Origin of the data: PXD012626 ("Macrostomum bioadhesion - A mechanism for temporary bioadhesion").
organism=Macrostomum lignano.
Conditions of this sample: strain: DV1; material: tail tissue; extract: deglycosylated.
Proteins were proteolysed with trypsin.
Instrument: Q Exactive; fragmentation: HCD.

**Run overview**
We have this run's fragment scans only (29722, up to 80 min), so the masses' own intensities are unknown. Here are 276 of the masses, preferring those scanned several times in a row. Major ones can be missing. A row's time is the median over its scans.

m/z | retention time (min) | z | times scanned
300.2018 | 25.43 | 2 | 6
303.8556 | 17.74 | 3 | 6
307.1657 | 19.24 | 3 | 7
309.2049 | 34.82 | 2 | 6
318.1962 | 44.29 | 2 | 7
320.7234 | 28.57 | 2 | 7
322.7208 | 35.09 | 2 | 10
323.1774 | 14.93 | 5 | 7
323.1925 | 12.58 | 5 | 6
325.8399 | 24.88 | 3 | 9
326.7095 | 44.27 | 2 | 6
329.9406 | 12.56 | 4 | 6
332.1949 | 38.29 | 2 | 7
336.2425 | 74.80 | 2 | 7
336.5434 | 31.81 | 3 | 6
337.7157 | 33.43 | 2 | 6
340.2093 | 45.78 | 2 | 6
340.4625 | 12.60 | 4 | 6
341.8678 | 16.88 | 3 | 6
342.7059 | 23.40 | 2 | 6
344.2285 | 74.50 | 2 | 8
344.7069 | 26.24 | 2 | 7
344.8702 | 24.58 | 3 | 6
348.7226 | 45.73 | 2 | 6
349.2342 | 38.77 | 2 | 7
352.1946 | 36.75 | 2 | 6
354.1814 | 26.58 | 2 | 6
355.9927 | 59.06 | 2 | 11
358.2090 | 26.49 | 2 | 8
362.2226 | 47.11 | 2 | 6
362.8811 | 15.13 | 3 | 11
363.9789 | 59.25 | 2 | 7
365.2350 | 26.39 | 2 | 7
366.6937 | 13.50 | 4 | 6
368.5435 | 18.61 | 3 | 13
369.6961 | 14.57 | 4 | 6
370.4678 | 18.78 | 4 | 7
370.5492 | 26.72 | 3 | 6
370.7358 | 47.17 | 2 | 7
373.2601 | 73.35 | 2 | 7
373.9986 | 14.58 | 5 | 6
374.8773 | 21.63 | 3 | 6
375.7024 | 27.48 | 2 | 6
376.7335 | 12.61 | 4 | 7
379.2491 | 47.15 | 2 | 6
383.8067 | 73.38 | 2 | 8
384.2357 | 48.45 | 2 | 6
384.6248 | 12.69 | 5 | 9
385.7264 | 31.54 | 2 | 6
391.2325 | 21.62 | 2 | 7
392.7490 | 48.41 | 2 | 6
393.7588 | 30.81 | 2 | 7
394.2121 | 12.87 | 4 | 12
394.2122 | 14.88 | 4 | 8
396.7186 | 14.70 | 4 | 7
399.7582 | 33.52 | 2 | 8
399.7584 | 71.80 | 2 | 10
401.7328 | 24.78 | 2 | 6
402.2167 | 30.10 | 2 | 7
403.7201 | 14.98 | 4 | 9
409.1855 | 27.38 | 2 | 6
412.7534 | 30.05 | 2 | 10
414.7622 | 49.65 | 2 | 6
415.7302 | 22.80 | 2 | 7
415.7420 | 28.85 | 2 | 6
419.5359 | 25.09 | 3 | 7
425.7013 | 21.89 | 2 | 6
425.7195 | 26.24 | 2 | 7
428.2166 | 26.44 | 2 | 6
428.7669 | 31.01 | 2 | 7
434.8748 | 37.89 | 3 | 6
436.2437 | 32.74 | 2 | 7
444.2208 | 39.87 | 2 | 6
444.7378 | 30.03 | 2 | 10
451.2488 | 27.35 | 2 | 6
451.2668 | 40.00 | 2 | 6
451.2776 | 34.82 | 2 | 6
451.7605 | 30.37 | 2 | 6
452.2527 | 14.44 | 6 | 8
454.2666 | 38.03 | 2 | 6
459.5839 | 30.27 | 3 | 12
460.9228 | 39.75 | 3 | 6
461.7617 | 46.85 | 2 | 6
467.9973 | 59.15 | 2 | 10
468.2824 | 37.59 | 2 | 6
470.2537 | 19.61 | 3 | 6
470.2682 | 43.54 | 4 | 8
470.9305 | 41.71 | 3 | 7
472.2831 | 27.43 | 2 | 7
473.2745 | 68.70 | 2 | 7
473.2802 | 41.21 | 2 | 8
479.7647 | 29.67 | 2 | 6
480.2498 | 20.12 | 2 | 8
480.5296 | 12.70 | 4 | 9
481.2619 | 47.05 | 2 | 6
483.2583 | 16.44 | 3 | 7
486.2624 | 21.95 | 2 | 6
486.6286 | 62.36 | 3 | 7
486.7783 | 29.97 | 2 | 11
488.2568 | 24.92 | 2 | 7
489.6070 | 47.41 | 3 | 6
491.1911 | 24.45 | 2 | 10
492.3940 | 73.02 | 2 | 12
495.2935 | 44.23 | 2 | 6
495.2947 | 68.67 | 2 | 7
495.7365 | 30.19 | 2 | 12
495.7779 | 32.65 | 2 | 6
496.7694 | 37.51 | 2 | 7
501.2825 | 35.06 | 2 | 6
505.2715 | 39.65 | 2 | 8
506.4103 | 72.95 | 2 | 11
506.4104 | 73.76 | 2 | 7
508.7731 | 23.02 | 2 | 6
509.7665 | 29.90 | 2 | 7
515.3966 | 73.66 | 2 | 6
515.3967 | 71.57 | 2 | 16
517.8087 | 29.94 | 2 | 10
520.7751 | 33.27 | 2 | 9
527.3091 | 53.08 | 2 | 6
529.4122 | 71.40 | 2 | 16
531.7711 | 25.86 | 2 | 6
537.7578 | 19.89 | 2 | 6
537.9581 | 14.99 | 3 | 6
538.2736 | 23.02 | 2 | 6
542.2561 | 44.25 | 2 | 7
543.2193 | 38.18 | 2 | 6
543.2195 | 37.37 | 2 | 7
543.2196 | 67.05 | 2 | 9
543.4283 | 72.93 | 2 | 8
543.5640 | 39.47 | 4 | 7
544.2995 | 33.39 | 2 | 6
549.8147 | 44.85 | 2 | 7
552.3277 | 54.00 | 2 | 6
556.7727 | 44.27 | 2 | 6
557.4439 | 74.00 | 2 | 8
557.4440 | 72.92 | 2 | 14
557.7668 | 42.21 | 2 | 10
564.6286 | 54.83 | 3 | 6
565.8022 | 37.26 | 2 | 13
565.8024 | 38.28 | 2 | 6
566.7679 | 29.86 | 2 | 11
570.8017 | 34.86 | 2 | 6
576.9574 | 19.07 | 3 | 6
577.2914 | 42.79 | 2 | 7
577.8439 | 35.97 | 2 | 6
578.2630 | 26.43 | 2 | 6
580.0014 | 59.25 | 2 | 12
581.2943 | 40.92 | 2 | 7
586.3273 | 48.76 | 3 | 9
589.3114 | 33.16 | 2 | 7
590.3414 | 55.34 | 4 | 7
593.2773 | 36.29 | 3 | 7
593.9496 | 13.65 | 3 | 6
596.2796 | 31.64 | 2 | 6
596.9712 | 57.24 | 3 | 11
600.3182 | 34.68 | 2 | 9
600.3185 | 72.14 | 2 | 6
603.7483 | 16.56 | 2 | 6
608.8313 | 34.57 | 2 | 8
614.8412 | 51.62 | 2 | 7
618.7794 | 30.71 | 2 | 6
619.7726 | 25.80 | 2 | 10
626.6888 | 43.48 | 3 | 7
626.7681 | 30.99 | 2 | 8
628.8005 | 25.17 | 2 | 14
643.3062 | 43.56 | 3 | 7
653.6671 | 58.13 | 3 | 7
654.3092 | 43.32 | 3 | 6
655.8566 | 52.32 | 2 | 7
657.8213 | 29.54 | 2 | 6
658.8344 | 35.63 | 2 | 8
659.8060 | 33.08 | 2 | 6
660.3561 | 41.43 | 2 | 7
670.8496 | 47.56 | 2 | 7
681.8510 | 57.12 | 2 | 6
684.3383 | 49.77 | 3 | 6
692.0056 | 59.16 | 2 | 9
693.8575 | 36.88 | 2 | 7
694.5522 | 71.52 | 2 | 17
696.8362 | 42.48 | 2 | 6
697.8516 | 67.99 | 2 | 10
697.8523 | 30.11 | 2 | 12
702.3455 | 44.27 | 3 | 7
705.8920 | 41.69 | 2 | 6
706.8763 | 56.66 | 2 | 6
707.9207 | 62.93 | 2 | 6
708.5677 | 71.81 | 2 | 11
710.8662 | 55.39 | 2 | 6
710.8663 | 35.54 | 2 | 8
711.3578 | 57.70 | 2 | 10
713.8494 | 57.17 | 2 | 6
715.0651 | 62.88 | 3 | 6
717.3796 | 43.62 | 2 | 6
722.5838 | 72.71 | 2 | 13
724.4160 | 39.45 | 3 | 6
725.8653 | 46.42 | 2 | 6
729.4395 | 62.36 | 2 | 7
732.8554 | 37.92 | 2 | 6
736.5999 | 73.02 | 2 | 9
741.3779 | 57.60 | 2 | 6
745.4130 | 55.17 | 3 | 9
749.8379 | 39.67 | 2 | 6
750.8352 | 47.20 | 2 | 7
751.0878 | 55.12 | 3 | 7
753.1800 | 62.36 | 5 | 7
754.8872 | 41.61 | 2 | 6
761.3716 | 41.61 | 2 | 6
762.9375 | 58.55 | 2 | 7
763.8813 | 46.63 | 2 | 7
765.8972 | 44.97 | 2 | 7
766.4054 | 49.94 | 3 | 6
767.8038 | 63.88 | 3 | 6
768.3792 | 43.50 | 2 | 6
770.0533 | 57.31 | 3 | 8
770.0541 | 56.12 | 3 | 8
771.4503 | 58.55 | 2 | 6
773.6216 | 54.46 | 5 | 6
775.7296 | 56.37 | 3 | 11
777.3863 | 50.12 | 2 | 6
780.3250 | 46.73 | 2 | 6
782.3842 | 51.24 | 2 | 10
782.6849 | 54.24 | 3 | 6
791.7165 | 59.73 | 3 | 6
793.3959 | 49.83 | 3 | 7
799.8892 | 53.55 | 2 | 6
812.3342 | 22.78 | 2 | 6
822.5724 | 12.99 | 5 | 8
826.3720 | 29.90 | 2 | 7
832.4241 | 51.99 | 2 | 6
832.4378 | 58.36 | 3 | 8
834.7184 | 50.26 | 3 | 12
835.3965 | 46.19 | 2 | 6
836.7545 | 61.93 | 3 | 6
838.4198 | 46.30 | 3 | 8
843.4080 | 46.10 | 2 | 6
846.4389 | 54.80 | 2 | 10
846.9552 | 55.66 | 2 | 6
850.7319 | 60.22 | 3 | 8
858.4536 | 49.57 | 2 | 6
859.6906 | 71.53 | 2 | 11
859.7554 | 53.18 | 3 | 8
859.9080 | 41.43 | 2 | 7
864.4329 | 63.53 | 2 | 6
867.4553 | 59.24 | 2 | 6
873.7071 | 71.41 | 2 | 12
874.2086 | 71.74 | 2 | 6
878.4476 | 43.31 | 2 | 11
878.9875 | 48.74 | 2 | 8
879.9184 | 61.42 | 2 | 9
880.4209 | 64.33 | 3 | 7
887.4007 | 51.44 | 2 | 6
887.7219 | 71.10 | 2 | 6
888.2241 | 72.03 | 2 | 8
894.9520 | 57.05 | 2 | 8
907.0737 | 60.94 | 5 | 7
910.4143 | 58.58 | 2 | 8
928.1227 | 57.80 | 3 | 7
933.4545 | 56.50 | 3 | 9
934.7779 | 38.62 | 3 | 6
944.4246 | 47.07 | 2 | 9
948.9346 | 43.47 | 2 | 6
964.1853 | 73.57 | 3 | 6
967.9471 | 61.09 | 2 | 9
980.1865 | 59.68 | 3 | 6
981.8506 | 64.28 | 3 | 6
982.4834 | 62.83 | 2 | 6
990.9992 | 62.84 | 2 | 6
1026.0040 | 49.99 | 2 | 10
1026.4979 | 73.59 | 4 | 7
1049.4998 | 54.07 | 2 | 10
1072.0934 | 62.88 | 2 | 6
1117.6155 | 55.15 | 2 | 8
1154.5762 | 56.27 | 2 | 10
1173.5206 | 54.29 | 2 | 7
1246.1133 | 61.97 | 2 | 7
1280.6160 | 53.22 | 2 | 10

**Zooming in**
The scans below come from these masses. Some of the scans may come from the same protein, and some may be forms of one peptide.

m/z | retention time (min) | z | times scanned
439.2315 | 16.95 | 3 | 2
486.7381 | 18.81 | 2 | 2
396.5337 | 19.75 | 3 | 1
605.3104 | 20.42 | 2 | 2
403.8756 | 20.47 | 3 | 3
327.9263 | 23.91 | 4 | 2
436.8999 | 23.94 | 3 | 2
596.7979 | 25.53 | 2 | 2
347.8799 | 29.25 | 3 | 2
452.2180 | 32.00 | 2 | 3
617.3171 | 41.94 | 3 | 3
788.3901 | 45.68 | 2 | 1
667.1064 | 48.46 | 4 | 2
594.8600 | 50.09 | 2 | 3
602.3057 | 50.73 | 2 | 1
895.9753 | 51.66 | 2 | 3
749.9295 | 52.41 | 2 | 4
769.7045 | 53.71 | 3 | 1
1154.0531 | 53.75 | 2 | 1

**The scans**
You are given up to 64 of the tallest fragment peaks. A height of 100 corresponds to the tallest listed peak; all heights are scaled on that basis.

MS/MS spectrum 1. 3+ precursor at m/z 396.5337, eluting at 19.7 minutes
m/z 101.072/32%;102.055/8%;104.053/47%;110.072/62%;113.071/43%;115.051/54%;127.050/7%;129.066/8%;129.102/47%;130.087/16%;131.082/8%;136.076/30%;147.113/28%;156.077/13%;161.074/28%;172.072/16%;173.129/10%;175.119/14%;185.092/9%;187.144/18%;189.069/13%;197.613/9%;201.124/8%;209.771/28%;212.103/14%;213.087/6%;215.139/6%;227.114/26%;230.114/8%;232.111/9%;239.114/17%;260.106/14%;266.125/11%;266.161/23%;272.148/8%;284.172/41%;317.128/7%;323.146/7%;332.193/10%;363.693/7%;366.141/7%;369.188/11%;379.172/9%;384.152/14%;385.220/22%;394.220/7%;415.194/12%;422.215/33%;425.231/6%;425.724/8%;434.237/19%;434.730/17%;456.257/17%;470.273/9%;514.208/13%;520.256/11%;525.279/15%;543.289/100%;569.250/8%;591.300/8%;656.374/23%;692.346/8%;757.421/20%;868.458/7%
Fragment assignments: y1 +K = 147.11, y2 +H = 284.17, y3 +T = 385.22, y4 +A = 456.26, y5 +S = 543.29, y5^2 = 272.15, y6 +I = 656.37, y7 +T = 757.42, b2 +GG = 115.05, b3 +G = 172.07, y1-H2O = 129.10, y1-NH3 = 130.09, y2-H2O = 266.16, y5-H2O = 525.28, y8-NH3 = 868.46, y8-H2O^2 = 434.24, y8-NH3^2 = 434.73, b6-H2O = 514.21, internal GM-CO = 161.07, internal IS-CO = 173.13, internal TI-CO = 187.14, internal GM = 189.07, internal IS = 201.12, internal QT-H2O = 212.10, internal TI = 215.14, internal QT = 230.11, internal MQ-CO = 232.11, internal TH = 239.11, internal MQ = 260.11, internal GMQ = 317.13, immonium Q = 101.07, immonium M = 104.05, immonium H = 110.07
Peptide: GGGMQTISATHK
Confidence: confident
Not ruled out: nothing close

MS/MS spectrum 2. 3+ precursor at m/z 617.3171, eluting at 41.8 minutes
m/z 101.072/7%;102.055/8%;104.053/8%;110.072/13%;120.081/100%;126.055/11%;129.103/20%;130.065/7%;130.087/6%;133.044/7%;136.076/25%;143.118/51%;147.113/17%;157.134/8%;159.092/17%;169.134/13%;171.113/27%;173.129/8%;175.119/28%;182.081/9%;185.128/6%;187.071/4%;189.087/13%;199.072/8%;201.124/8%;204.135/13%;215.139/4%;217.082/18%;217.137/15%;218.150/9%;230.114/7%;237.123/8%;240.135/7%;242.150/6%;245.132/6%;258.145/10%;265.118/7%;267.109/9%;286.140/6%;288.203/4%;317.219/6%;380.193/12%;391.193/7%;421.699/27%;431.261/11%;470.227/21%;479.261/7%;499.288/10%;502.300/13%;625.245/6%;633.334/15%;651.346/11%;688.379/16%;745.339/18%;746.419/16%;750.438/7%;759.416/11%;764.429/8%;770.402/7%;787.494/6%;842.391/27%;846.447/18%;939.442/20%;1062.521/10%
Fragment assignments: y1 +K = 147.11, y2 +A = 218.15, y7 = 745.34, y8 +P = 842.39, y8^2 = 421.70, y9 +P = 939.44, y9^2 = 470.23, b2 +EH = 267.11, b3 +L = 380.19, b4 +V = 479.26, b4^2 = 240.14, b6 +AT = 651.35, b7 +L = 764.43, y1-H2O = 129.10, y1-NH3 = 130.09, y2-NH3 = 201.12, b6-H2O = 633.33, b7-H2O = 746.42, a1 = 102.06, internal VA-CO = 143.12, internal VA = 171.11, internal EG = 187.07, internal TL = 215.14, internal PPDEGE = 625.25, immonium H = 110.07, immonium F = 120.08
Peptide: EHLVATLFPPPDEGEAK
Confidence: confident
Not ruled out: nothing close

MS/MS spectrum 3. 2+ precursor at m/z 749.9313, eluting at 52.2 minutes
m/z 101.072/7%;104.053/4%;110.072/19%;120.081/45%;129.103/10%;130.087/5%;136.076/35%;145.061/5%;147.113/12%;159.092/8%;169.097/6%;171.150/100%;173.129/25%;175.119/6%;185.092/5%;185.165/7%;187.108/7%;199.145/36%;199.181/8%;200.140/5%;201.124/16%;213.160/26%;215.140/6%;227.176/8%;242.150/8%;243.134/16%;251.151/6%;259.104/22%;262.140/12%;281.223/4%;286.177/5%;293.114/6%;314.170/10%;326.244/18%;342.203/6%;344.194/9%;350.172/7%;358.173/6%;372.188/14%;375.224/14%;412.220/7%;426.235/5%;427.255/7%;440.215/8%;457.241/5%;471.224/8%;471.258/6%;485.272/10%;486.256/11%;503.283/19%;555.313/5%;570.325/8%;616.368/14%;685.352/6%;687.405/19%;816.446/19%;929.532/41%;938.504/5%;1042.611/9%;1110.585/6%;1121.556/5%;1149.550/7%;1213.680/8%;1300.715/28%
Fragment assignments: y1 +K = 147.11, y2 +D = 262.14, y3 +L = 375.22, y4 +Q = 503.28, y5 +I = 616.37, y6 +A = 687.41, y7 +E = 816.45, y8 +L = 929.53, y9 +I = 1042.61, y11 +GN = 1213.68, y12 +S = 1300.72, b2 +VV = 199.15, b3 +S = 286.18, b5 +GN = 457.24, b6 +I = 570.33, y1-H2O = 129.10, y1-NH3 = 130.09, y4-H2O = 485.27, y4-NH3 = 486.26, b5-NH3 = 440.22, a2 = 171.15, internal SG = 145.06, internal VS-H2O = 169.10, internal VS = 187.11, internal IL-CO = 199.18, internal LE-CO = 215.14, internal IL = 227.18, internal IQ = 242.15, internal LE = 243.13, internal SGN = 259.10, internal LEA = 314.17, internal VSGN = 358.17, internal SGNI = 372.19, internal ILEA = 427.26, immonium Q = 101.07
Peptide: VVSGNILEAIQLDK
Confidence: confident
Not ruled out: nothing close

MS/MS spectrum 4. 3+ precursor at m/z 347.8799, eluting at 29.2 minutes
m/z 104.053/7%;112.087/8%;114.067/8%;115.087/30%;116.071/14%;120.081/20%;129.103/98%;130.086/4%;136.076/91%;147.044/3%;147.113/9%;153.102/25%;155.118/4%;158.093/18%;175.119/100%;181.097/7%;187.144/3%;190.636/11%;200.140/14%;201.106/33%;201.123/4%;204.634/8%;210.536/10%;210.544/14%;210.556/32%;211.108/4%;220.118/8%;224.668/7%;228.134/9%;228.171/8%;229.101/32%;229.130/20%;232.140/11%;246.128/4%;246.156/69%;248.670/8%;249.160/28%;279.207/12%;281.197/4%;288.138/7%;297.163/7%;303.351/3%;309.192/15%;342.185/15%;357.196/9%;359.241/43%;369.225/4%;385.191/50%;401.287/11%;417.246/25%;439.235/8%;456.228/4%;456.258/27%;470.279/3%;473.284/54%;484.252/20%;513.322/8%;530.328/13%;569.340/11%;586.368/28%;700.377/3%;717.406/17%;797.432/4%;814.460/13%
Fragment assignments: y1 +R = 175.12, y2 +A = 246.16, y3 +I = 359.24, y4 +N = 473.28, y5 +L = 586.37, y6 +M = 717.41, y7 +P = 814.46, b2 +VK = 228.17, y1-NH3 = 158.09, y2-NH3 = 229.13, y6-NH3 = 700.38, y7-NH3 = 797.43, b4-NH3 = 439.24, internal PML = 342.19, internal KPM = 357.20, internal PMLN = 456.23, internal KPML = 470.28, immonium M = 104.05, immonium R-NH3 = 112.09
Peptide: VKPMLNIAR
Confidence: confident
Not ruled out: nothing close

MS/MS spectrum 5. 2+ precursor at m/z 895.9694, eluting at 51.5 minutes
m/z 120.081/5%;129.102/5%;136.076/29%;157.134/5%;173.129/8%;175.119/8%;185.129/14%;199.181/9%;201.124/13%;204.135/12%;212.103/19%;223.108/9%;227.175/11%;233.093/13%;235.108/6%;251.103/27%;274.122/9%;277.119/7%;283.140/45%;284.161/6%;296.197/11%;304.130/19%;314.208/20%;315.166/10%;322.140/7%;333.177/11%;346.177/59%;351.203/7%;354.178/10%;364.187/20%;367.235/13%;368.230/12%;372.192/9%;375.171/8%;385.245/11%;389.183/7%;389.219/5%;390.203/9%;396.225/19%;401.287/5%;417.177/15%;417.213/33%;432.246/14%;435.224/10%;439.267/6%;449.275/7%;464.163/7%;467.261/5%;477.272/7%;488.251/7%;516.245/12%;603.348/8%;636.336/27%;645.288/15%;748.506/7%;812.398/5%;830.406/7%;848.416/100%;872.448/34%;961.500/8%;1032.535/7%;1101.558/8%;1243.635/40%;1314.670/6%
Fragment assignments: y2 +GK = 204.14, y3 +E = 333.18, y4 +V = 432.25, y6 +GF = 636.34, y8 +PD = 848.42, y9 +I = 961.50, y10 +A = 1032.54, y12 +PN = 1243.64, y13 +A = 1314.67, b2 +YS = 251.10, b3 +I = 364.19, b4 +L = 477.27, y1-H2O = 129.10, y3-H2O = 315.17, y8-H2O = 830.41, b2-H2O = 233.09, b3-H2O = 346.18, a2 = 223.11, a4 = 449.28, internal LA-CO = 157.13, internal SI-CO = 173.13, internal LA = 185.13, internal IL-CO = 199.18, internal SI = 201.12, internal PN = 212.10, internal IL = 227.18, internal APN = 283.14, internal SIL-H2O = 296.20, internal SIL = 314.21, internal APNA = 354.18, internal SILA = 385.25, internal LAPN = 396.23, internal PDGF = 417.18, internal PDGFV = 516.25, internal PDGFVE = 645.29, immonium F = 120.08, immonium Y = 136.08
Peptide: YSILAPNAIPDGFVEGK
Confidence: confident
Not ruled out: nothing close

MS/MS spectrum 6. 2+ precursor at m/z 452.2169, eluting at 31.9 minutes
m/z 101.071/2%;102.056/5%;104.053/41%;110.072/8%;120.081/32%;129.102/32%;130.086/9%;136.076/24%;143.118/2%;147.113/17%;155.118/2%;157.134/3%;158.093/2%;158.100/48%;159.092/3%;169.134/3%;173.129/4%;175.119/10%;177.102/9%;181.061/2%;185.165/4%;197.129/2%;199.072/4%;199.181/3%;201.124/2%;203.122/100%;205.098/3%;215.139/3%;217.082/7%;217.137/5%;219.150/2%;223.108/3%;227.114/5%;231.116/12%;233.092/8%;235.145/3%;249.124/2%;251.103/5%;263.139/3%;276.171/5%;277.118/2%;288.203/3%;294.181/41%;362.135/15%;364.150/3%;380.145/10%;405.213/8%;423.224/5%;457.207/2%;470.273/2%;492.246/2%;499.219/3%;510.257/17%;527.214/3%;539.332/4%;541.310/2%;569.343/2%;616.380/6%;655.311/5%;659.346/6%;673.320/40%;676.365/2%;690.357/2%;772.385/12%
Fragment assignments: y1 +K = 147.11, y2 +F = 294.18, y3 +E = 423.22, y4 +S = 510.26, y5 +Y = 673.32, y6 +V = 772.39, b2 +MV = 231.12, y1-H2O = 129.10, y1-NH3 = 130.09, y2-H2O = 276.17, y3-H2O = 405.21, y4-H2O = 492.25, y5-H2O = 655.31, a2 = 203.12, internal SE-H2O = 199.07, internal SE = 217.08, internal YS-CO = 223.11, internal YS-H2O = 233.09, internal VY-CO = 235.15, internal EF-CO = 249.12, internal YS = 251.10, internal VY = 263.14, internal EF = 277.12, internal YSE-H2O = 362.14, internal SEF = 364.15, internal YSE = 380.15, internal YSEF = 527.21, immonium E = 102.06, immonium M = 104.05, immonium F = 120.08, immonium Y = 136.08
Peptide: MVYSEFK
Confidence: confident
Not ruled out: nothing close

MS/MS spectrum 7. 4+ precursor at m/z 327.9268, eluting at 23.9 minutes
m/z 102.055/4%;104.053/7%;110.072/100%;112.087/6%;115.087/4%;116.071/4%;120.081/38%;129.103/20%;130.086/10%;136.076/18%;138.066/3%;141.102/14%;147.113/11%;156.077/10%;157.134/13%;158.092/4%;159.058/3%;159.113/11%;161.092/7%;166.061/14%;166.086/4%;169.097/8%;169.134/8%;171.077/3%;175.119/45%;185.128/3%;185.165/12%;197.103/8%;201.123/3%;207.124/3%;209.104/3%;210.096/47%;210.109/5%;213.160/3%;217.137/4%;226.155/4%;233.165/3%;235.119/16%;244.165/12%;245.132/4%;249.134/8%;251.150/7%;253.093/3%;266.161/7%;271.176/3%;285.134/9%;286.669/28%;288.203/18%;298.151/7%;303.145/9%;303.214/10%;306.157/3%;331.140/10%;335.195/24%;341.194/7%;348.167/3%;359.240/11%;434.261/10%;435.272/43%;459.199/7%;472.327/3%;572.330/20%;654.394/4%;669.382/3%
Fragment assignments: y1 +R = 175.12, y2 +I = 288.20, y3 +F = 435.27, y4 +H = 572.33, y4^2 = 286.67, y5 +P = 669.38, y5^2 = 335.20, y1-NH3 = 158.09, y2-NH3 = 271.18, b3-NH3 = 348.17, internal PH-CO = 207.12, internal PH = 235.12, internal LH = 251.15, internal HF = 285.13, immonium H = 110.07, immonium R-NH3 = 112.09, immonium F = 120.08
Peptide: NLHSTSPHFIR
Confidence: confident
Not ruled out: nothing close

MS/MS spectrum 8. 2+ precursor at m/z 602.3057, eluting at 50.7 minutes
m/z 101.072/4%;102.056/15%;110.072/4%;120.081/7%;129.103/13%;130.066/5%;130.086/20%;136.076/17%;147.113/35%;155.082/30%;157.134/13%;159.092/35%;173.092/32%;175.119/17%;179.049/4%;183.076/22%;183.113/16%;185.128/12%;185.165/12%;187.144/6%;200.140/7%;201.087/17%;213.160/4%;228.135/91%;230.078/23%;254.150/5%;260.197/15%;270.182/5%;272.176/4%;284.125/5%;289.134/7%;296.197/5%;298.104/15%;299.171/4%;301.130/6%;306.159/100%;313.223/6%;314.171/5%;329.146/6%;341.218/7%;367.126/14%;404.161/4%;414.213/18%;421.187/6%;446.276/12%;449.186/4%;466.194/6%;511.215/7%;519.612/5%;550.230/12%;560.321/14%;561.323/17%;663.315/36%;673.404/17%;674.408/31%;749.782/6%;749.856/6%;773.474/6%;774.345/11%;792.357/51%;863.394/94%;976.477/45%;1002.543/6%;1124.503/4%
Fragment assignments: y1 +R = 175.12, y2 +M = 306.16, y3 +D = 421.19, y4 +E = 550.23, y5 +L = 663.32, y6 +E = 792.36, y7 +A = 863.39, y8 +L = 976.48, b3 +AGV = 228.14, b4 +L = 341.22, y2-NH3 = 289.13, y3-NH3 = 404.16, y6-H2O = 774.35, a2 = 101.07, a3 = 200.14, a4 = 313.22, internal LA-CO = 157.13, internal AE-CO = 173.09, internal AE-H2O = 183.08, internal LA = 185.13, internal VL-CO = 185.17, internal AE = 201.09, internal VL = 213.16, internal GVL = 270.18, internal LAE = 314.17, immonium E = 102.06
Peptide: AGVLAELEDMR
Confidence: confident
Not ruled out: nothing close

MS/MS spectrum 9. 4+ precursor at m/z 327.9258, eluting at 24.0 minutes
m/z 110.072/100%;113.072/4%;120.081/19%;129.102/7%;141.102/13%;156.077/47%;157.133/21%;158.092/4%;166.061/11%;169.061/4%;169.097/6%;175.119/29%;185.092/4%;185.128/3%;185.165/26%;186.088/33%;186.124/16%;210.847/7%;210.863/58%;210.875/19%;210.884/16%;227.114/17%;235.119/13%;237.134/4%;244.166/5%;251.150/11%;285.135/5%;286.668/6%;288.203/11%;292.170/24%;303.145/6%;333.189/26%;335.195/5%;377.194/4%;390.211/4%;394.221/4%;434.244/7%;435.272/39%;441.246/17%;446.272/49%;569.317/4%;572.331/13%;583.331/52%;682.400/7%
The same precursor as scan 7 and at about the same time. The peaks in common include scan 7's y1, y2, y3, y4, y4^2 and y5^2.
Fragment assignments: y1 +R = 175.12, y2 +I = 288.20, y3 +F = 435.27, y4 +H = 572.33, y4^2 = 286.67, y5^2 +P = 335.20, y1-NH3 = 158.09, immonium H = 110.07, immonium F = 120.08
Peptide: NLHSTSPHFIR
Confidence: confident
Not ruled out: nothing close

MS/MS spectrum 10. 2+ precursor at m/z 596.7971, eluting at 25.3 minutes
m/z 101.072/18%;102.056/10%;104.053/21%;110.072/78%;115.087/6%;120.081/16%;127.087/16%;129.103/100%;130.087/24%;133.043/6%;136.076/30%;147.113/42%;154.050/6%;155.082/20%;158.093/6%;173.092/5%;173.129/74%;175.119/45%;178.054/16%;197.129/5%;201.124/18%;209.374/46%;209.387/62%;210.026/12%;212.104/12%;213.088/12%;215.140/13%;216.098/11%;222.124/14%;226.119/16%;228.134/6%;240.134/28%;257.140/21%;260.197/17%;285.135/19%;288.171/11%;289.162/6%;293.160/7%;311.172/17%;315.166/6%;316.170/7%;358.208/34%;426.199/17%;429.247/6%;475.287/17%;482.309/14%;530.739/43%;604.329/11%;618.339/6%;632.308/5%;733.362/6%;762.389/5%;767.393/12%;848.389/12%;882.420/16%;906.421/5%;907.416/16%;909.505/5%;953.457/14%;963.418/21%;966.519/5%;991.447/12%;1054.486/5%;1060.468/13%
Fragment assignments: y1 +K = 147.11, y2 +I = 260.20, y4 +SQ = 475.29, y5 +E = 604.33, y6 +Y = 767.39, y7 +D = 882.42, y8 +A = 953.46, b2 +[Gln->pyro-Glu]-QK = 240.13, b3 +A = 311.17, b4 +D = 426.20, y1-H2O = 129.10, y1-NH3 = 130.09, b2-H2O = 222.12, b3-H2O = 293.16, internal KAD = 315.17, immonium Q = 101.07, immonium E = 102.06, immonium Y = 136.08
Peptide: [Gln->pyro-Glu]-QKADYESQIK
Confidence: confident
Not ruled out: nothing close

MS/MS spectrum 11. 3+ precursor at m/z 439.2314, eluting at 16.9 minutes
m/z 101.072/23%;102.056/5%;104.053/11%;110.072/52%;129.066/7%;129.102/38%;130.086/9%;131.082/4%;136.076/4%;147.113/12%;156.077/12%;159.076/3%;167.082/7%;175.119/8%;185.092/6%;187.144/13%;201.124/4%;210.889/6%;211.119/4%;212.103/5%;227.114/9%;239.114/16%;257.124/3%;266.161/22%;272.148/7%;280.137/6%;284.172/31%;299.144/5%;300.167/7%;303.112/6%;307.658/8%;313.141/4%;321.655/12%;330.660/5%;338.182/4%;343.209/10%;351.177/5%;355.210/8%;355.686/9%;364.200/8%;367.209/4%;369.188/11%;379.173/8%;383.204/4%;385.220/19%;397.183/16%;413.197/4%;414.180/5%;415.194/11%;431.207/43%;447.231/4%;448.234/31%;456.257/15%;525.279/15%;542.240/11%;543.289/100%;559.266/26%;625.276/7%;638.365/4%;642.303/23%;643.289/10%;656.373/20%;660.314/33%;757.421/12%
Compared with scan 1, the neutral mass is about 128.09 Da heavier. Recurring here: that scan's y1, y2, y3, y4, y5, y5^2, y6 and y7. Shifted by that mass: scan 1's b3 to 300.17 (b4 here).
Fragment assignments: y1 +K = 147.11, y2 +H = 284.17, y3 +T = 385.22, y4 +A = 456.26, y5 +S = 543.29, y5^2 = 272.15, y6 +I = 656.37, y7 +T = 757.42, b4 = 300.17, b5 +M = 431.21, b6 +Q = 559.27, b6^2 = 280.14, b7 +T = 660.31, b7^2 = 330.66, y1-H2O = 129.10, y1-NH3 = 130.09, y2-H2O = 266.16, y3-H2O = 367.21, y5-H2O = 525.28, y6-H2O = 638.37, b5-H2O = 413.20, b5-NH3 = 414.18, b6-NH3 = 542.24, b7-H2O = 642.30, b7-NH3 = 643.29, b7-H2O^2 = 321.66, internal SA-CO = 131.08, internal SA = 159.08, internal IS = 201.12, internal TH-CO = 211.12, internal TH = 239.11, internal GGGM = 303.11, internal SATH = 397.18, immonium Q = 101.07, immonium M = 104.05, immonium H = 110.07
Peptide: KGGGMQTISATHK
Confidence: confident
Not ruled out: nothing close

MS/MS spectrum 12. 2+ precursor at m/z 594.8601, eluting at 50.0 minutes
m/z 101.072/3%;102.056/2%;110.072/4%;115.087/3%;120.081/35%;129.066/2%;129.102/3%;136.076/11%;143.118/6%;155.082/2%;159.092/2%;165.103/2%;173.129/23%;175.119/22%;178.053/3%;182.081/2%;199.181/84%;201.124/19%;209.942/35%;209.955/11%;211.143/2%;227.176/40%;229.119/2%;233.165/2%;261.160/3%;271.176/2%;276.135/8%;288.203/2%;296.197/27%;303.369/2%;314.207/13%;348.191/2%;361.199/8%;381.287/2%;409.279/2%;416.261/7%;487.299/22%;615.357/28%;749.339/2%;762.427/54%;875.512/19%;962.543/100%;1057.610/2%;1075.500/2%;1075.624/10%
Fragment assignments: y1 +R = 175.12, y2 +I = 288.20, y3 +Q = 416.26, y4 +A = 487.30, y5 +Q = 615.36, y6 +F = 762.43, y7 +L = 875.51, y8 +S = 962.54, y9 +L = 1075.62, b2 +IL = 227.18, b3 +S = 314.21, y2-NH3 = 271.18, y9-H2O = 1057.61, b3-H2O = 296.20, b4-H2O = 409.28, a2 = 199.18, internal LS-CO = 173.13, internal LS = 201.12, internal LF-CO = 233.17, internal LF = 261.16, internal FQ = 276.14, internal SLF = 348.19, immonium Q = 101.07, immonium F = 120.08
Peptide: ILSLFQAQIR
Confidence: confident
Not ruled out: nothing close

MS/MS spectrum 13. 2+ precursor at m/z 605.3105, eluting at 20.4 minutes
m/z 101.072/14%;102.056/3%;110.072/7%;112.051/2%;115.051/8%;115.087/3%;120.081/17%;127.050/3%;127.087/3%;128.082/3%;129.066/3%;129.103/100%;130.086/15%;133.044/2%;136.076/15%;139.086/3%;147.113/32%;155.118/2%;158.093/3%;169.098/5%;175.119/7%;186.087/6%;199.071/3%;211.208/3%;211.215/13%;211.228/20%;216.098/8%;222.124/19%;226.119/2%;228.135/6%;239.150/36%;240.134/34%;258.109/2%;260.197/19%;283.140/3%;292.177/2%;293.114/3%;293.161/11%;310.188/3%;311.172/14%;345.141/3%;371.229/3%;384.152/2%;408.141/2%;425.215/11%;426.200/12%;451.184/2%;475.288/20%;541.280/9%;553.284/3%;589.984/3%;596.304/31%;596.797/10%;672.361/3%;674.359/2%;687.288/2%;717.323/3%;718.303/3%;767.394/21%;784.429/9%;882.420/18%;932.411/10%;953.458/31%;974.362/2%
Against scan 10, this peptide measures about 17.03 Da heavier. Shared peaks include that scan's y1, y2, y4, y6, y7 and y8.
Fragment assignments: y1 +K = 147.11, y2 +I = 260.20, y4 +SQ = 475.29, y6 +YE = 767.39, y7 +D = 882.42, y8 +A = 953.46, y9^2 +K = 541.28, y1-H2O = 129.10, y1-NH3 = 130.09, y3-NH3 = 371.23, b2-H2O = 239.15, b2-NH3 = 240.13, b3-H2O = 310.19, b3-NH3 = 311.17, b4-H2O = 425.22, b4-NH3 = 426.20, b6-H2O = 717.32, b6-NH3 = 718.30, b8-H2O = 932.41, a1 = 101.07, precursor-H2O^2 = 596.30, precursor-NH3^2 = 596.80, internal SQ = 216.10, internal YE = 293.11, internal ESQ = 345.14, internal DYE = 408.14, immonium E = 102.06, immonium Y = 136.08
Peptide: QKADYESQIK
Confidence: confident
Not ruled out: nothing close

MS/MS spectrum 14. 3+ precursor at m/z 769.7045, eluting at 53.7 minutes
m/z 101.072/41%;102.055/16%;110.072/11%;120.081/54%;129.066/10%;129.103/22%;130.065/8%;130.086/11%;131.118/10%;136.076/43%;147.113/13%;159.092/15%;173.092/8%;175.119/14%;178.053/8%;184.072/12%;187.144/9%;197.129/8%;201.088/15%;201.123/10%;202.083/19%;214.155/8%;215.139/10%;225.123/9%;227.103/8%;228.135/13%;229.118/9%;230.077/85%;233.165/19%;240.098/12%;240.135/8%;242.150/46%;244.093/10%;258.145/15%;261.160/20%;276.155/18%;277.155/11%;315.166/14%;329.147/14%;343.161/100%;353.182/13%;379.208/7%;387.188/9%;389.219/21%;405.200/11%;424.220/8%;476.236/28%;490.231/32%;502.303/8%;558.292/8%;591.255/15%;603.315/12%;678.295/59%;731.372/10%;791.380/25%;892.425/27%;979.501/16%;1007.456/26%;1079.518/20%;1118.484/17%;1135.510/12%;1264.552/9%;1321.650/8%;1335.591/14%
Fragment assignments: y1 +K = 147.11, y2 +E = 276.16, y3 +E = 405.20, y4 +A = 476.24, y6 +SD = 678.30, y7 +L = 791.38, y8 +T = 892.43, y9 +D = 1007.46, y10 +Q = 1135.51, y11 +E = 1264.55, y12 +A = 1335.59, b2 +ND = 230.08, b3 +I = 343.16, b4 +F = 490.23, b5 +L = 603.32, b6 +Q = 731.37, y1-H2O = 129.10, y1-NH3 = 130.09, y2-H2O = 258.15, y3-H2O = 387.19, y10-NH3 = 1118.48, a2 = 202.08, a3 = 315.17, internal AE-CO = 173.09, internal TL-CO = 187.14, internal TL-H2O = 197.13, internal AE = 201.09, internal LS = 201.12, internal LQ-CO = 214.16, internal TL = 215.14, internal DI = 229.12, internal IF-CO = 233.17, internal LQ = 242.15, internal QD = 244.09, internal IF = 261.16, internal QAE = 329.15, internal FLQ = 389.22, internal IFLQ = 502.30, immonium Q = 101.07, immonium E = 102.06, immonium F = 120.08
Peptide: NDIFLQLQAEQDTLSDAEEK
Confidence: confident
Not ruled out: nothing close

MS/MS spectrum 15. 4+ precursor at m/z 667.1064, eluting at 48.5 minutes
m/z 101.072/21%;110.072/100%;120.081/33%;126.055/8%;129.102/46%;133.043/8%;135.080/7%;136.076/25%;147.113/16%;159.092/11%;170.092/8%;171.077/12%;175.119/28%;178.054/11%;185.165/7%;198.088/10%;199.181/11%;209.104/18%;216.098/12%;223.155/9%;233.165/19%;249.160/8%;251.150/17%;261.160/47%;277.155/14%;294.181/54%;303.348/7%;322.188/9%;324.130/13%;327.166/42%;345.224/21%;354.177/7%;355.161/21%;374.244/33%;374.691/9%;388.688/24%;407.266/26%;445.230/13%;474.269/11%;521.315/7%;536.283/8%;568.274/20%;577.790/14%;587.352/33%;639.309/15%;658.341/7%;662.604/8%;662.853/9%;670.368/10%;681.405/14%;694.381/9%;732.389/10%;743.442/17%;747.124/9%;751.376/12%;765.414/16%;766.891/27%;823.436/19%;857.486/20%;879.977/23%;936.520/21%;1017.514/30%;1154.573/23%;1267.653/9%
Fragment assignments: y1 +R = 175.12, y3 +GI = 345.22, y4 +E = 474.27, y5 +L = 587.35, y5^2 = 294.18, y7 +GV = 743.44, y8 +N = 857.49, y9 +C[Carbamidomethyl] = 1017.51, y10 +H = 1154.57, y10^2 = 577.79, y11 +L = 1267.65, y13^2 +HQ = 766.89, y14^2 +L = 823.44, y15^2 +I = 879.98, y16^2 +L = 936.52, y17^3 +H = 670.37, y19^3 +DA = 732.39, y20^3 +V = 765.41, b2 +QS = 216.10, b2-H2O = 198.09, b4-H2O = 354.18, b4-NH3 = 355.16, b6-H2O = 568.27, b7-H2O = 639.31, b8-H2O^2 = 388.69, b9-H2O^2 = 445.23, a1 = 101.07, precursor-H2O^4 = 662.60, precursor-NH3^4 = 662.85, internal AH = 209.10, internal HL-CO = 223.16, internal HL = 251.15, internal AHL = 322.19, internal DAH = 324.13, immonium H = 110.07, immonium C(cam) = 133.04
Peptide: QSGVVDAHLILHQLHC[Carbamidomethyl]NGVLEGIR
Confidence: confident
Not ruled out: nothing close

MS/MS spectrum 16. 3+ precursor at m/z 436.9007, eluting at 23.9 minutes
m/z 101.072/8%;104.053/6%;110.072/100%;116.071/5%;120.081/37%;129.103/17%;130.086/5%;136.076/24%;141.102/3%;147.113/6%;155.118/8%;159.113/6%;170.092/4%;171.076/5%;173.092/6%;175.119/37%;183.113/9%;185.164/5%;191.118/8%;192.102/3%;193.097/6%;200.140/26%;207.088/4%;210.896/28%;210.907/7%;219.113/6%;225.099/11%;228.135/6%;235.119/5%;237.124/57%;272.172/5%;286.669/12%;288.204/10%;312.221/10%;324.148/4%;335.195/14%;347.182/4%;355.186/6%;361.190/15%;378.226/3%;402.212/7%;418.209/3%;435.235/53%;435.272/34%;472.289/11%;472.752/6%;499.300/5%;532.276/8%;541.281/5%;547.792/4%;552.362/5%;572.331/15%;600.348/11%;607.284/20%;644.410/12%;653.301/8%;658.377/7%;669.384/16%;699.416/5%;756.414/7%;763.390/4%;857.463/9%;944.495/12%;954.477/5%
Same neutral mass as scan 7, at another charge and at about the same time. The peaks in common include scan 7's y1, y2, y3, y4, y4^2, y5 and y5^2.
Fragment assignments: y1 +R = 175.12, y2 +I = 288.20, y3 +F = 435.27, y4 +H = 572.33, y4^2 = 286.67, y5 +P = 669.38, y5^2 = 335.20, y6 +S = 756.41, y7 +T = 857.46, y8 +S = 944.50, y8^2 = 472.75, y9^2 +H = 541.28, y9^3 = 361.19, b2 +NL = 228.14, y9-H2O^2 = 532.28, b3-H2O = 347.18, a2 = 200.14, internal HS-H2O = 207.09, internal HS = 225.10, internal PH = 235.12, immonium H = 110.07, immonium F = 120.08
Peptide: NLHSTSPHFIR
Confidence: confident
Not ruled out: nothing close

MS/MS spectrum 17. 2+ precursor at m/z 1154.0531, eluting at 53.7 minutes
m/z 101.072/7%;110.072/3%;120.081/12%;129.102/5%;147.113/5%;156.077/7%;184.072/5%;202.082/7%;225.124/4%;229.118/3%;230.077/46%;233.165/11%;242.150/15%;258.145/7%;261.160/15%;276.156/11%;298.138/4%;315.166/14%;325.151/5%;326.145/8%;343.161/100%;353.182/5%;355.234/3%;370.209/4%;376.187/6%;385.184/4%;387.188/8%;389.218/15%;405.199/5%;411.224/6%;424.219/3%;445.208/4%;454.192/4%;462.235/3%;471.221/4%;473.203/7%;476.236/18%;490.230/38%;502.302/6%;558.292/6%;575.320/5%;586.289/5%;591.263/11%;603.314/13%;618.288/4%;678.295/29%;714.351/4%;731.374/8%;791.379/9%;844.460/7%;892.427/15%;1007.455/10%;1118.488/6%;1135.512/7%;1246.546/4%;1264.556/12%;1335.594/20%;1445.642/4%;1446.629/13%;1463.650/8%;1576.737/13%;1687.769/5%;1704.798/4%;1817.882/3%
The same neutral mass as scan 14, at another charge and at about the same time. Shared peaks include that scan's y4, y6, y7, y8, y9, y10, y11 and y12.
Fragment assignments: y1 +K = 147.11, y2 +E = 276.16, y3 +E = 405.20, y4 +A = 476.24, y5 +D = 591.26, y6 +S = 678.30, y7 +L = 791.38, y8 +T = 892.43, y9 +D = 1007.46, y10 +Q = 1135.51, y11 +E = 1264.56, y12 +A = 1335.59, y13 +Q = 1463.65, y14 +L = 1576.74, y15 +Q = 1704.80, y16 +L = 1817.88, b2 +ND = 230.08, b3 +I = 343.16, b4 +F = 490.23, b5 +L = 603.31, b6 +Q = 731.37, b7 +L = 844.46, y1-H2O = 129.10, y2-H2O = 258.15, y3-H2O = 387.19, y10-NH3 = 1118.49, y11-H2O = 1246.55, y13-H2O = 1445.64, y13-NH3 = 1446.63, y15-NH3 = 1687.77, b3-H2O = 325.15, b4-NH3 = 473.20, b5-NH3 = 586.29, b6-NH3 = 714.35, a2 = 202.08, a3 = 315.17, a4 = 462.24, a5 = 575.32, internal DI = 229.12, internal IF-CO = 233.17, internal LQ = 242.15, internal IF = 261.16, internal LQL = 355.23, internal QLQ = 370.21, internal DIF = 376.19, internal FLQ = 389.22, internal IFLQ = 502.30, immonium Q = 101.07, immonium F = 120.08
Peptide: NDIFLQLQAEQDTLSDAEEK
Confidence: confident
Not ruled out: nothing close

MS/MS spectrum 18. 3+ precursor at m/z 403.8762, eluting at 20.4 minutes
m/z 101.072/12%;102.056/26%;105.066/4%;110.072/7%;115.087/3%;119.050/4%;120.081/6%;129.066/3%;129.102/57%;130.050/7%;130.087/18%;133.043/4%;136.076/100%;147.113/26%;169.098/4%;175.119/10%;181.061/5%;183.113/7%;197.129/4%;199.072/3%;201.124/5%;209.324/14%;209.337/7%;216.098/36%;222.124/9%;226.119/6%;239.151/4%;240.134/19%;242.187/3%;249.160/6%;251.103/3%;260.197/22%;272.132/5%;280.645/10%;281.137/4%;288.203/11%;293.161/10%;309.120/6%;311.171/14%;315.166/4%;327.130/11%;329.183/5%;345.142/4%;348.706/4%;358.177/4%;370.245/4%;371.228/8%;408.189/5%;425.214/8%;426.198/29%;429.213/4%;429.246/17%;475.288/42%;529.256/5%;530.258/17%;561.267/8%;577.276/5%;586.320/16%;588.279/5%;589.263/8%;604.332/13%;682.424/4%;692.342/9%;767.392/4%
The same neutral mass as scan 13, in a different charge state and at about the same time. Recurring here: that scan's y1, y2, y4 and y6.
Fragment assignments: y1 +K = 147.11, y2 +I = 260.20, y4 +SQ = 475.29, y5 +E = 604.33, y6 +Y = 767.39, y1-H2O = 129.10, y1-NH3 = 130.09, y2-H2O = 242.19, y3-H2O = 370.25, y3-NH3 = 371.23, y5-H2O = 586.32, b2-H2O = 239.15, b2-NH3 = 240.13, b2-H2O^2 = 120.08, b3-NH3 = 311.17, b4-H2O = 425.21, b4-NH3 = 426.20, b5-H2O = 588.28, b5-NH3 = 589.26, a1 = 101.07, internal SQ = 216.10, internal KAD = 315.17, internal ESQ-H2O = 327.13, internal SQI = 329.18, internal ESQ = 345.14, immonium E = 102.06, immonium Y = 136.08
Peptide: QKADYESQIK
Confidence: confident
Not ruled out: nothing close

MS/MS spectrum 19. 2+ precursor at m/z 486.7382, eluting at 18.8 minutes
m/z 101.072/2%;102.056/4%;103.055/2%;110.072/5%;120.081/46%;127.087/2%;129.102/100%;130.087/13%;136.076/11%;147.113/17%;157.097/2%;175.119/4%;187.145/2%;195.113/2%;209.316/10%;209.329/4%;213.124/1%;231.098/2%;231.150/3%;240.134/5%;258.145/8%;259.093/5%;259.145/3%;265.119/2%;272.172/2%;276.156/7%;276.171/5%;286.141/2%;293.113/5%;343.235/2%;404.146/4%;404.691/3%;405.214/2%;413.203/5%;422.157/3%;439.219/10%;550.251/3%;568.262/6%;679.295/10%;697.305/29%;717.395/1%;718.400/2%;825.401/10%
Fragment assignments: y1 +K = 147.11, y2 +E = 276.16, y3 +Y = 439.22, y4 +E = 568.26, y5 +E = 697.31, y6 +K = 825.40, y6^2 = 413.20, b2 +FK = 276.17, b3 +E = 405.21, y1-H2O = 129.10, y1-NH3 = 130.09, y2-H2O = 258.15, y4-H2O = 550.25, y5-H2O = 679.30, y6-NH3^2 = 404.69, b2-NH3 = 259.15, internal EE-CO = 231.10, internal EE = 259.09, internal EY-CO = 265.12, internal EY = 293.11, internal EEY-H2O = 404.15, internal EEY = 422.16, immonium E = 102.06, immonium F = 120.08, immonium Y = 136.08
Peptide: FKEEYEK
Confidence: confident
Not ruled out: nothing close

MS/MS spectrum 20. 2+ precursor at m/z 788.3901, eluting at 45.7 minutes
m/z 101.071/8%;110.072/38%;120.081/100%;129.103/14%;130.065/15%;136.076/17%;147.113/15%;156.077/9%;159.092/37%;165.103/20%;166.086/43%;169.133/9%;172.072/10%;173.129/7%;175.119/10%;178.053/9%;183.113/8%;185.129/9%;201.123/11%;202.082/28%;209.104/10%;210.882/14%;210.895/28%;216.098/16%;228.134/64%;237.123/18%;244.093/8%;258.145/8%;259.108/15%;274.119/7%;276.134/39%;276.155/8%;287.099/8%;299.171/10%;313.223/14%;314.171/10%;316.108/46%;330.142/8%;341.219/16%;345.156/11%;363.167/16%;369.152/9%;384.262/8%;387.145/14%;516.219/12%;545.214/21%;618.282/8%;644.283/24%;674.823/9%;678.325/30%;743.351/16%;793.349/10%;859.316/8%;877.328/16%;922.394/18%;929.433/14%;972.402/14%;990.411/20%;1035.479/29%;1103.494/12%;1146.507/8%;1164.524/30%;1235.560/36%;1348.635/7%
Against scan 8, this peptide measures about 372.17 Da heavier. Recurring here: that scan's b3 and b4. Shifted by that mass: that scan's y2 to 678.33 (y5 here), y3 to 793.35 (y6 here), y4 to 922.39 (y7 here), y5 to 1035.48 (y8 here), y6 to 1164.52 (y9 here).
Fragment assignments: y1 +K = 147.11, y2 +E = 276.16, y5 +MRD = 678.33, y6 +D = 793.35, y7 +E = 922.39, y8 +L = 1035.48, y9 +E = 1164.52, y10 +A = 1235.56, y10^2 = 618.28, y11 +L = 1348.64, y11^2 = 674.82, b3 +AGV = 228.13, b4 +L = 341.22, y1-H2O = 129.10, y2-H2O = 258.15, y9-H2O = 1146.51, a2 = 101.07, a4 = 313.22, internal LAE = 314.17
Peptide: AGVLAELEDMRDEK
Confidence: confident
Not ruled out: nothing close

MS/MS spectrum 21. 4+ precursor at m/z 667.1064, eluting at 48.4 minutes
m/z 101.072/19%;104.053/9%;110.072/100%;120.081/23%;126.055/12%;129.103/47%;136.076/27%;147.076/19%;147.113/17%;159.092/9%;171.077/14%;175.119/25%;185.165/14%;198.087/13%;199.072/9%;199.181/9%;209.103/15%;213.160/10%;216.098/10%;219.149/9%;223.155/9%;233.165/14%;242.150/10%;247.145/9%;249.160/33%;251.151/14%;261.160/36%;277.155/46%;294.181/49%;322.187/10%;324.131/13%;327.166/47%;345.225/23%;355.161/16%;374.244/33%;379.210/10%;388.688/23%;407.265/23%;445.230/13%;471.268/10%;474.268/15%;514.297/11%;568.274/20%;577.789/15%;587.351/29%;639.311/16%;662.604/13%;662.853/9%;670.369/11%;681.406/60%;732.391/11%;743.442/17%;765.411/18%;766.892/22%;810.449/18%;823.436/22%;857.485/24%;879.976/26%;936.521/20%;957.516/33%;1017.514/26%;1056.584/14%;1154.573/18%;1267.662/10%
Same precursor as scan 15 and at about the same time. Recurring here: that scan's y11, y13^2, y14^2, y15^2, y16^2, y17^3, y19^3 and y20^3.
Fragment assignments: y1 +R = 175.12, y3 +GI = 345.23, y4 +E = 474.27, y5 +L = 587.35, y5^2 = 294.18, y7 +GV = 743.44, y8 +N = 857.49, y9 +C[Carbamidomethyl] = 1017.51, y10 +H = 1154.57, y10^2 = 577.79, y11 +L = 1267.66, y13^2 +HQ = 766.89, y14^2 +L = 823.44, y15^2 +I = 879.98, y16^2 +L = 936.52, y17^3 +H = 670.37, y19^3 +DA = 732.39, y20^3 +V = 765.41, b2 +QS = 216.10, b2-H2O = 198.09, b2-NH3 = 199.07, b4-NH3 = 355.16, b6-H2O = 568.27, b7-H2O = 639.31, b8-H2O^2 = 388.69, b9-H2O^2 = 445.23, a1 = 101.07, precursor-H2O^4 = 662.60, precursor-NH3^4 = 662.85, internal VL-CO = 185.17, internal AH = 209.10, internal VL = 213.16, internal HL-CO = 223.16, internal QL = 242.15, internal HL = 251.15, internal AHL = 322.19, internal DAH = 324.13, internal LHQ = 379.21, immonium H = 110.07
Peptide: QSGVVDAHLILHQLHC[Carbamidomethyl]NGVLEGIR
Confidence: confident
Not ruled out: nothing close

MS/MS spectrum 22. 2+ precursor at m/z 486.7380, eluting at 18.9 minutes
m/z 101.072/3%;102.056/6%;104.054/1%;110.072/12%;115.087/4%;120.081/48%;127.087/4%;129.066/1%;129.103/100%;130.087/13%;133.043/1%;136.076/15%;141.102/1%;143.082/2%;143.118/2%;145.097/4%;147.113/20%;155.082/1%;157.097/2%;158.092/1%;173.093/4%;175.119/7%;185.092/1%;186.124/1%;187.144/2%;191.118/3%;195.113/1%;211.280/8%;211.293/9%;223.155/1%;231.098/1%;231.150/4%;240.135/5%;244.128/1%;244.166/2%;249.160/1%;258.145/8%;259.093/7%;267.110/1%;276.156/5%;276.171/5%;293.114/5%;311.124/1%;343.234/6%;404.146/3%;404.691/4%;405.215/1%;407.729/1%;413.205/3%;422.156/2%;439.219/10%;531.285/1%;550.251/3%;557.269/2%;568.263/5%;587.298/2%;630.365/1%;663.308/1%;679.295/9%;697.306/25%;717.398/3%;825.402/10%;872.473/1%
Same precursor as scan 19 and at about the same time. Recurring here: scan 19's b2, b3, y1, y2, y3, y4, y6 and y6^2.
Fragment assignments: y1 +K = 147.11, y2 +E = 276.16, y3 +Y = 439.22, y4 +E = 568.26, y6 +KE = 825.40, y6^2 = 413.21, b2 +FK = 276.17, b3 +E = 405.22, y1-H2O = 129.10, y1-NH3 = 130.09, y2-H2O = 258.15, y4-H2O = 550.25, y5-H2O = 679.30, y6-NH3^2 = 404.69, internal EE-CO = 231.10, internal EE = 259.09, internal EY = 293.11, internal EEY-H2O = 404.15, internal EEY = 422.16, immonium E = 102.06, immonium F = 120.08, immonium Y = 136.08
Peptide: FKEEYEK
Confidence: confident
Not ruled out: nothing close

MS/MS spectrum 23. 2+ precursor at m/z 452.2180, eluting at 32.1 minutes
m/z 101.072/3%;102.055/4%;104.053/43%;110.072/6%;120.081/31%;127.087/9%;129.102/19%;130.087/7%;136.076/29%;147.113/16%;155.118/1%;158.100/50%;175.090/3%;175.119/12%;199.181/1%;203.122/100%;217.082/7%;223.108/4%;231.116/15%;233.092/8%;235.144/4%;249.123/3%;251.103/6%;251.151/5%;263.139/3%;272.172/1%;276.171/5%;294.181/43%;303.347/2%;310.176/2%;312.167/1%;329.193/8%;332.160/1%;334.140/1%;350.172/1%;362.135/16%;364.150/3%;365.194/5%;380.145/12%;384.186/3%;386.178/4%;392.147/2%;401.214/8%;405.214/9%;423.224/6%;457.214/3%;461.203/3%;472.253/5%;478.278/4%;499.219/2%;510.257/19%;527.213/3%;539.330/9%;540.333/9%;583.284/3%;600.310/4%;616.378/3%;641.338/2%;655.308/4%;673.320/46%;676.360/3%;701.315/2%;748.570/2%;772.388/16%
Same precursor as scan 6 and at about the same time. Shared peaks include scan 6's b2, y1, y2, y3, y4, y5 and y6.
Fragment assignments: y1 +K = 147.11, y2 +F = 294.18, y3 +E = 423.22, y4 +S = 510.26, y5 +Y = 673.32, y6 +V = 772.39, b2 +MV = 231.12, y1-H2O = 129.10, y1-NH3 = 130.09, y2-H2O = 276.17, y3-H2O = 405.21, y5-H2O = 655.31, a2 = 203.12, internal SE = 217.08, internal YS-CO = 223.11, internal YS-H2O = 233.09, internal VY-CO = 235.14, internal YS = 251.10, internal VY = 263.14, internal VYS-H2O = 332.16, internal VYS = 350.17, internal YSE-H2O = 362.14, internal SEF = 364.15, internal YSE = 380.15, internal YSEF = 527.21, immonium E = 102.06, immonium M = 104.05, immonium F = 120.08, immonium Y = 136.08
Peptide: MVYSEFK
Confidence: confident
Not ruled out: nothing close

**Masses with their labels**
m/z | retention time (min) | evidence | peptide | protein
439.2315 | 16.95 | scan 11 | KGGGMQTISATHK | Paramyosin (A0A1I8JI03)
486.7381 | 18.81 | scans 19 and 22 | FKEEYEK | Paramyosin (A0A1I8JI03)
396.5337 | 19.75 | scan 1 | GGGMQTISATHK | Paramyosin (A0A1I8JI03)
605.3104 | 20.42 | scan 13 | QKADYESQIK | Paramyosin (A0A1I8JI03)
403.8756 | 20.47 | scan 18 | QKADYESQIK | Paramyosin (A0A1I8JI03)
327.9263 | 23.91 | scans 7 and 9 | NLHSTSPHFIR | Paramyosin (A0A1I8JI03)
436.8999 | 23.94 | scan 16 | NLHSTSPHFIR | Paramyosin (A0A1I8JI03)
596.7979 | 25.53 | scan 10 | [Gln->pyro-Glu]-QKADYESQIK | Paramyosin (A0A1I8JI03)
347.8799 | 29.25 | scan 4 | VKPMLNIAR | Paramyosin (A0A1I8JI03)
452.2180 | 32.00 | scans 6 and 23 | MVYSEFK | Paramyosin (A0A1I8JI03)
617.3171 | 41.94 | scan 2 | EHLVATLFPPPDEGEAK | Paramyosin (A0A1I8JI03)
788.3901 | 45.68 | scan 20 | AGVLAELEDMRDEK | Paramyosin (A0A1I8JI03)
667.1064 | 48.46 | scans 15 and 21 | QSGVVDAHLILHQLHC[Carbamidomethyl]NGVLEGIR | Paramyosin (A0A1I8JI03)
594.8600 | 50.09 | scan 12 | ILSLFQAQIR | Paramyosin (A0A1I8JI03)
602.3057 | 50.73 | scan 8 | AGVLAELEDMR | Paramyosin (A0A1I8JI03)
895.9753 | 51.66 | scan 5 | YSILAPNAIPDGFVEGK | Paramyosin (A0A1I8JI03)
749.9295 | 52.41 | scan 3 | VVSGNILEAIQLDK | Paramyosin (A0A1I8JI03)
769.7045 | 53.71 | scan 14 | NDIFLQLQAEQDTLSDAEEK | Paramyosin (A0A1I8JI03)
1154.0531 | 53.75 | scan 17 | NDIFLQLQAEQDTLSDAEEK | Paramyosin (A0A1I8JI03)

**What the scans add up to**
- Scans 1, 2, 3, 4, 5, 6, 7, 8, 9, 10, 11, 12, 13, 14, 15, 16, 17, 18, 19, 20, 21, 22 and 23: 15 peptides of Paramyosin (A0A1I8JI03). These scans cover residues 645-661, 667-679, 688-698, 707-730, 740-746, 749-779, 793-806, 810-819, 862-870, 885-891, 911-930 and 937-946 of its 1988 residues.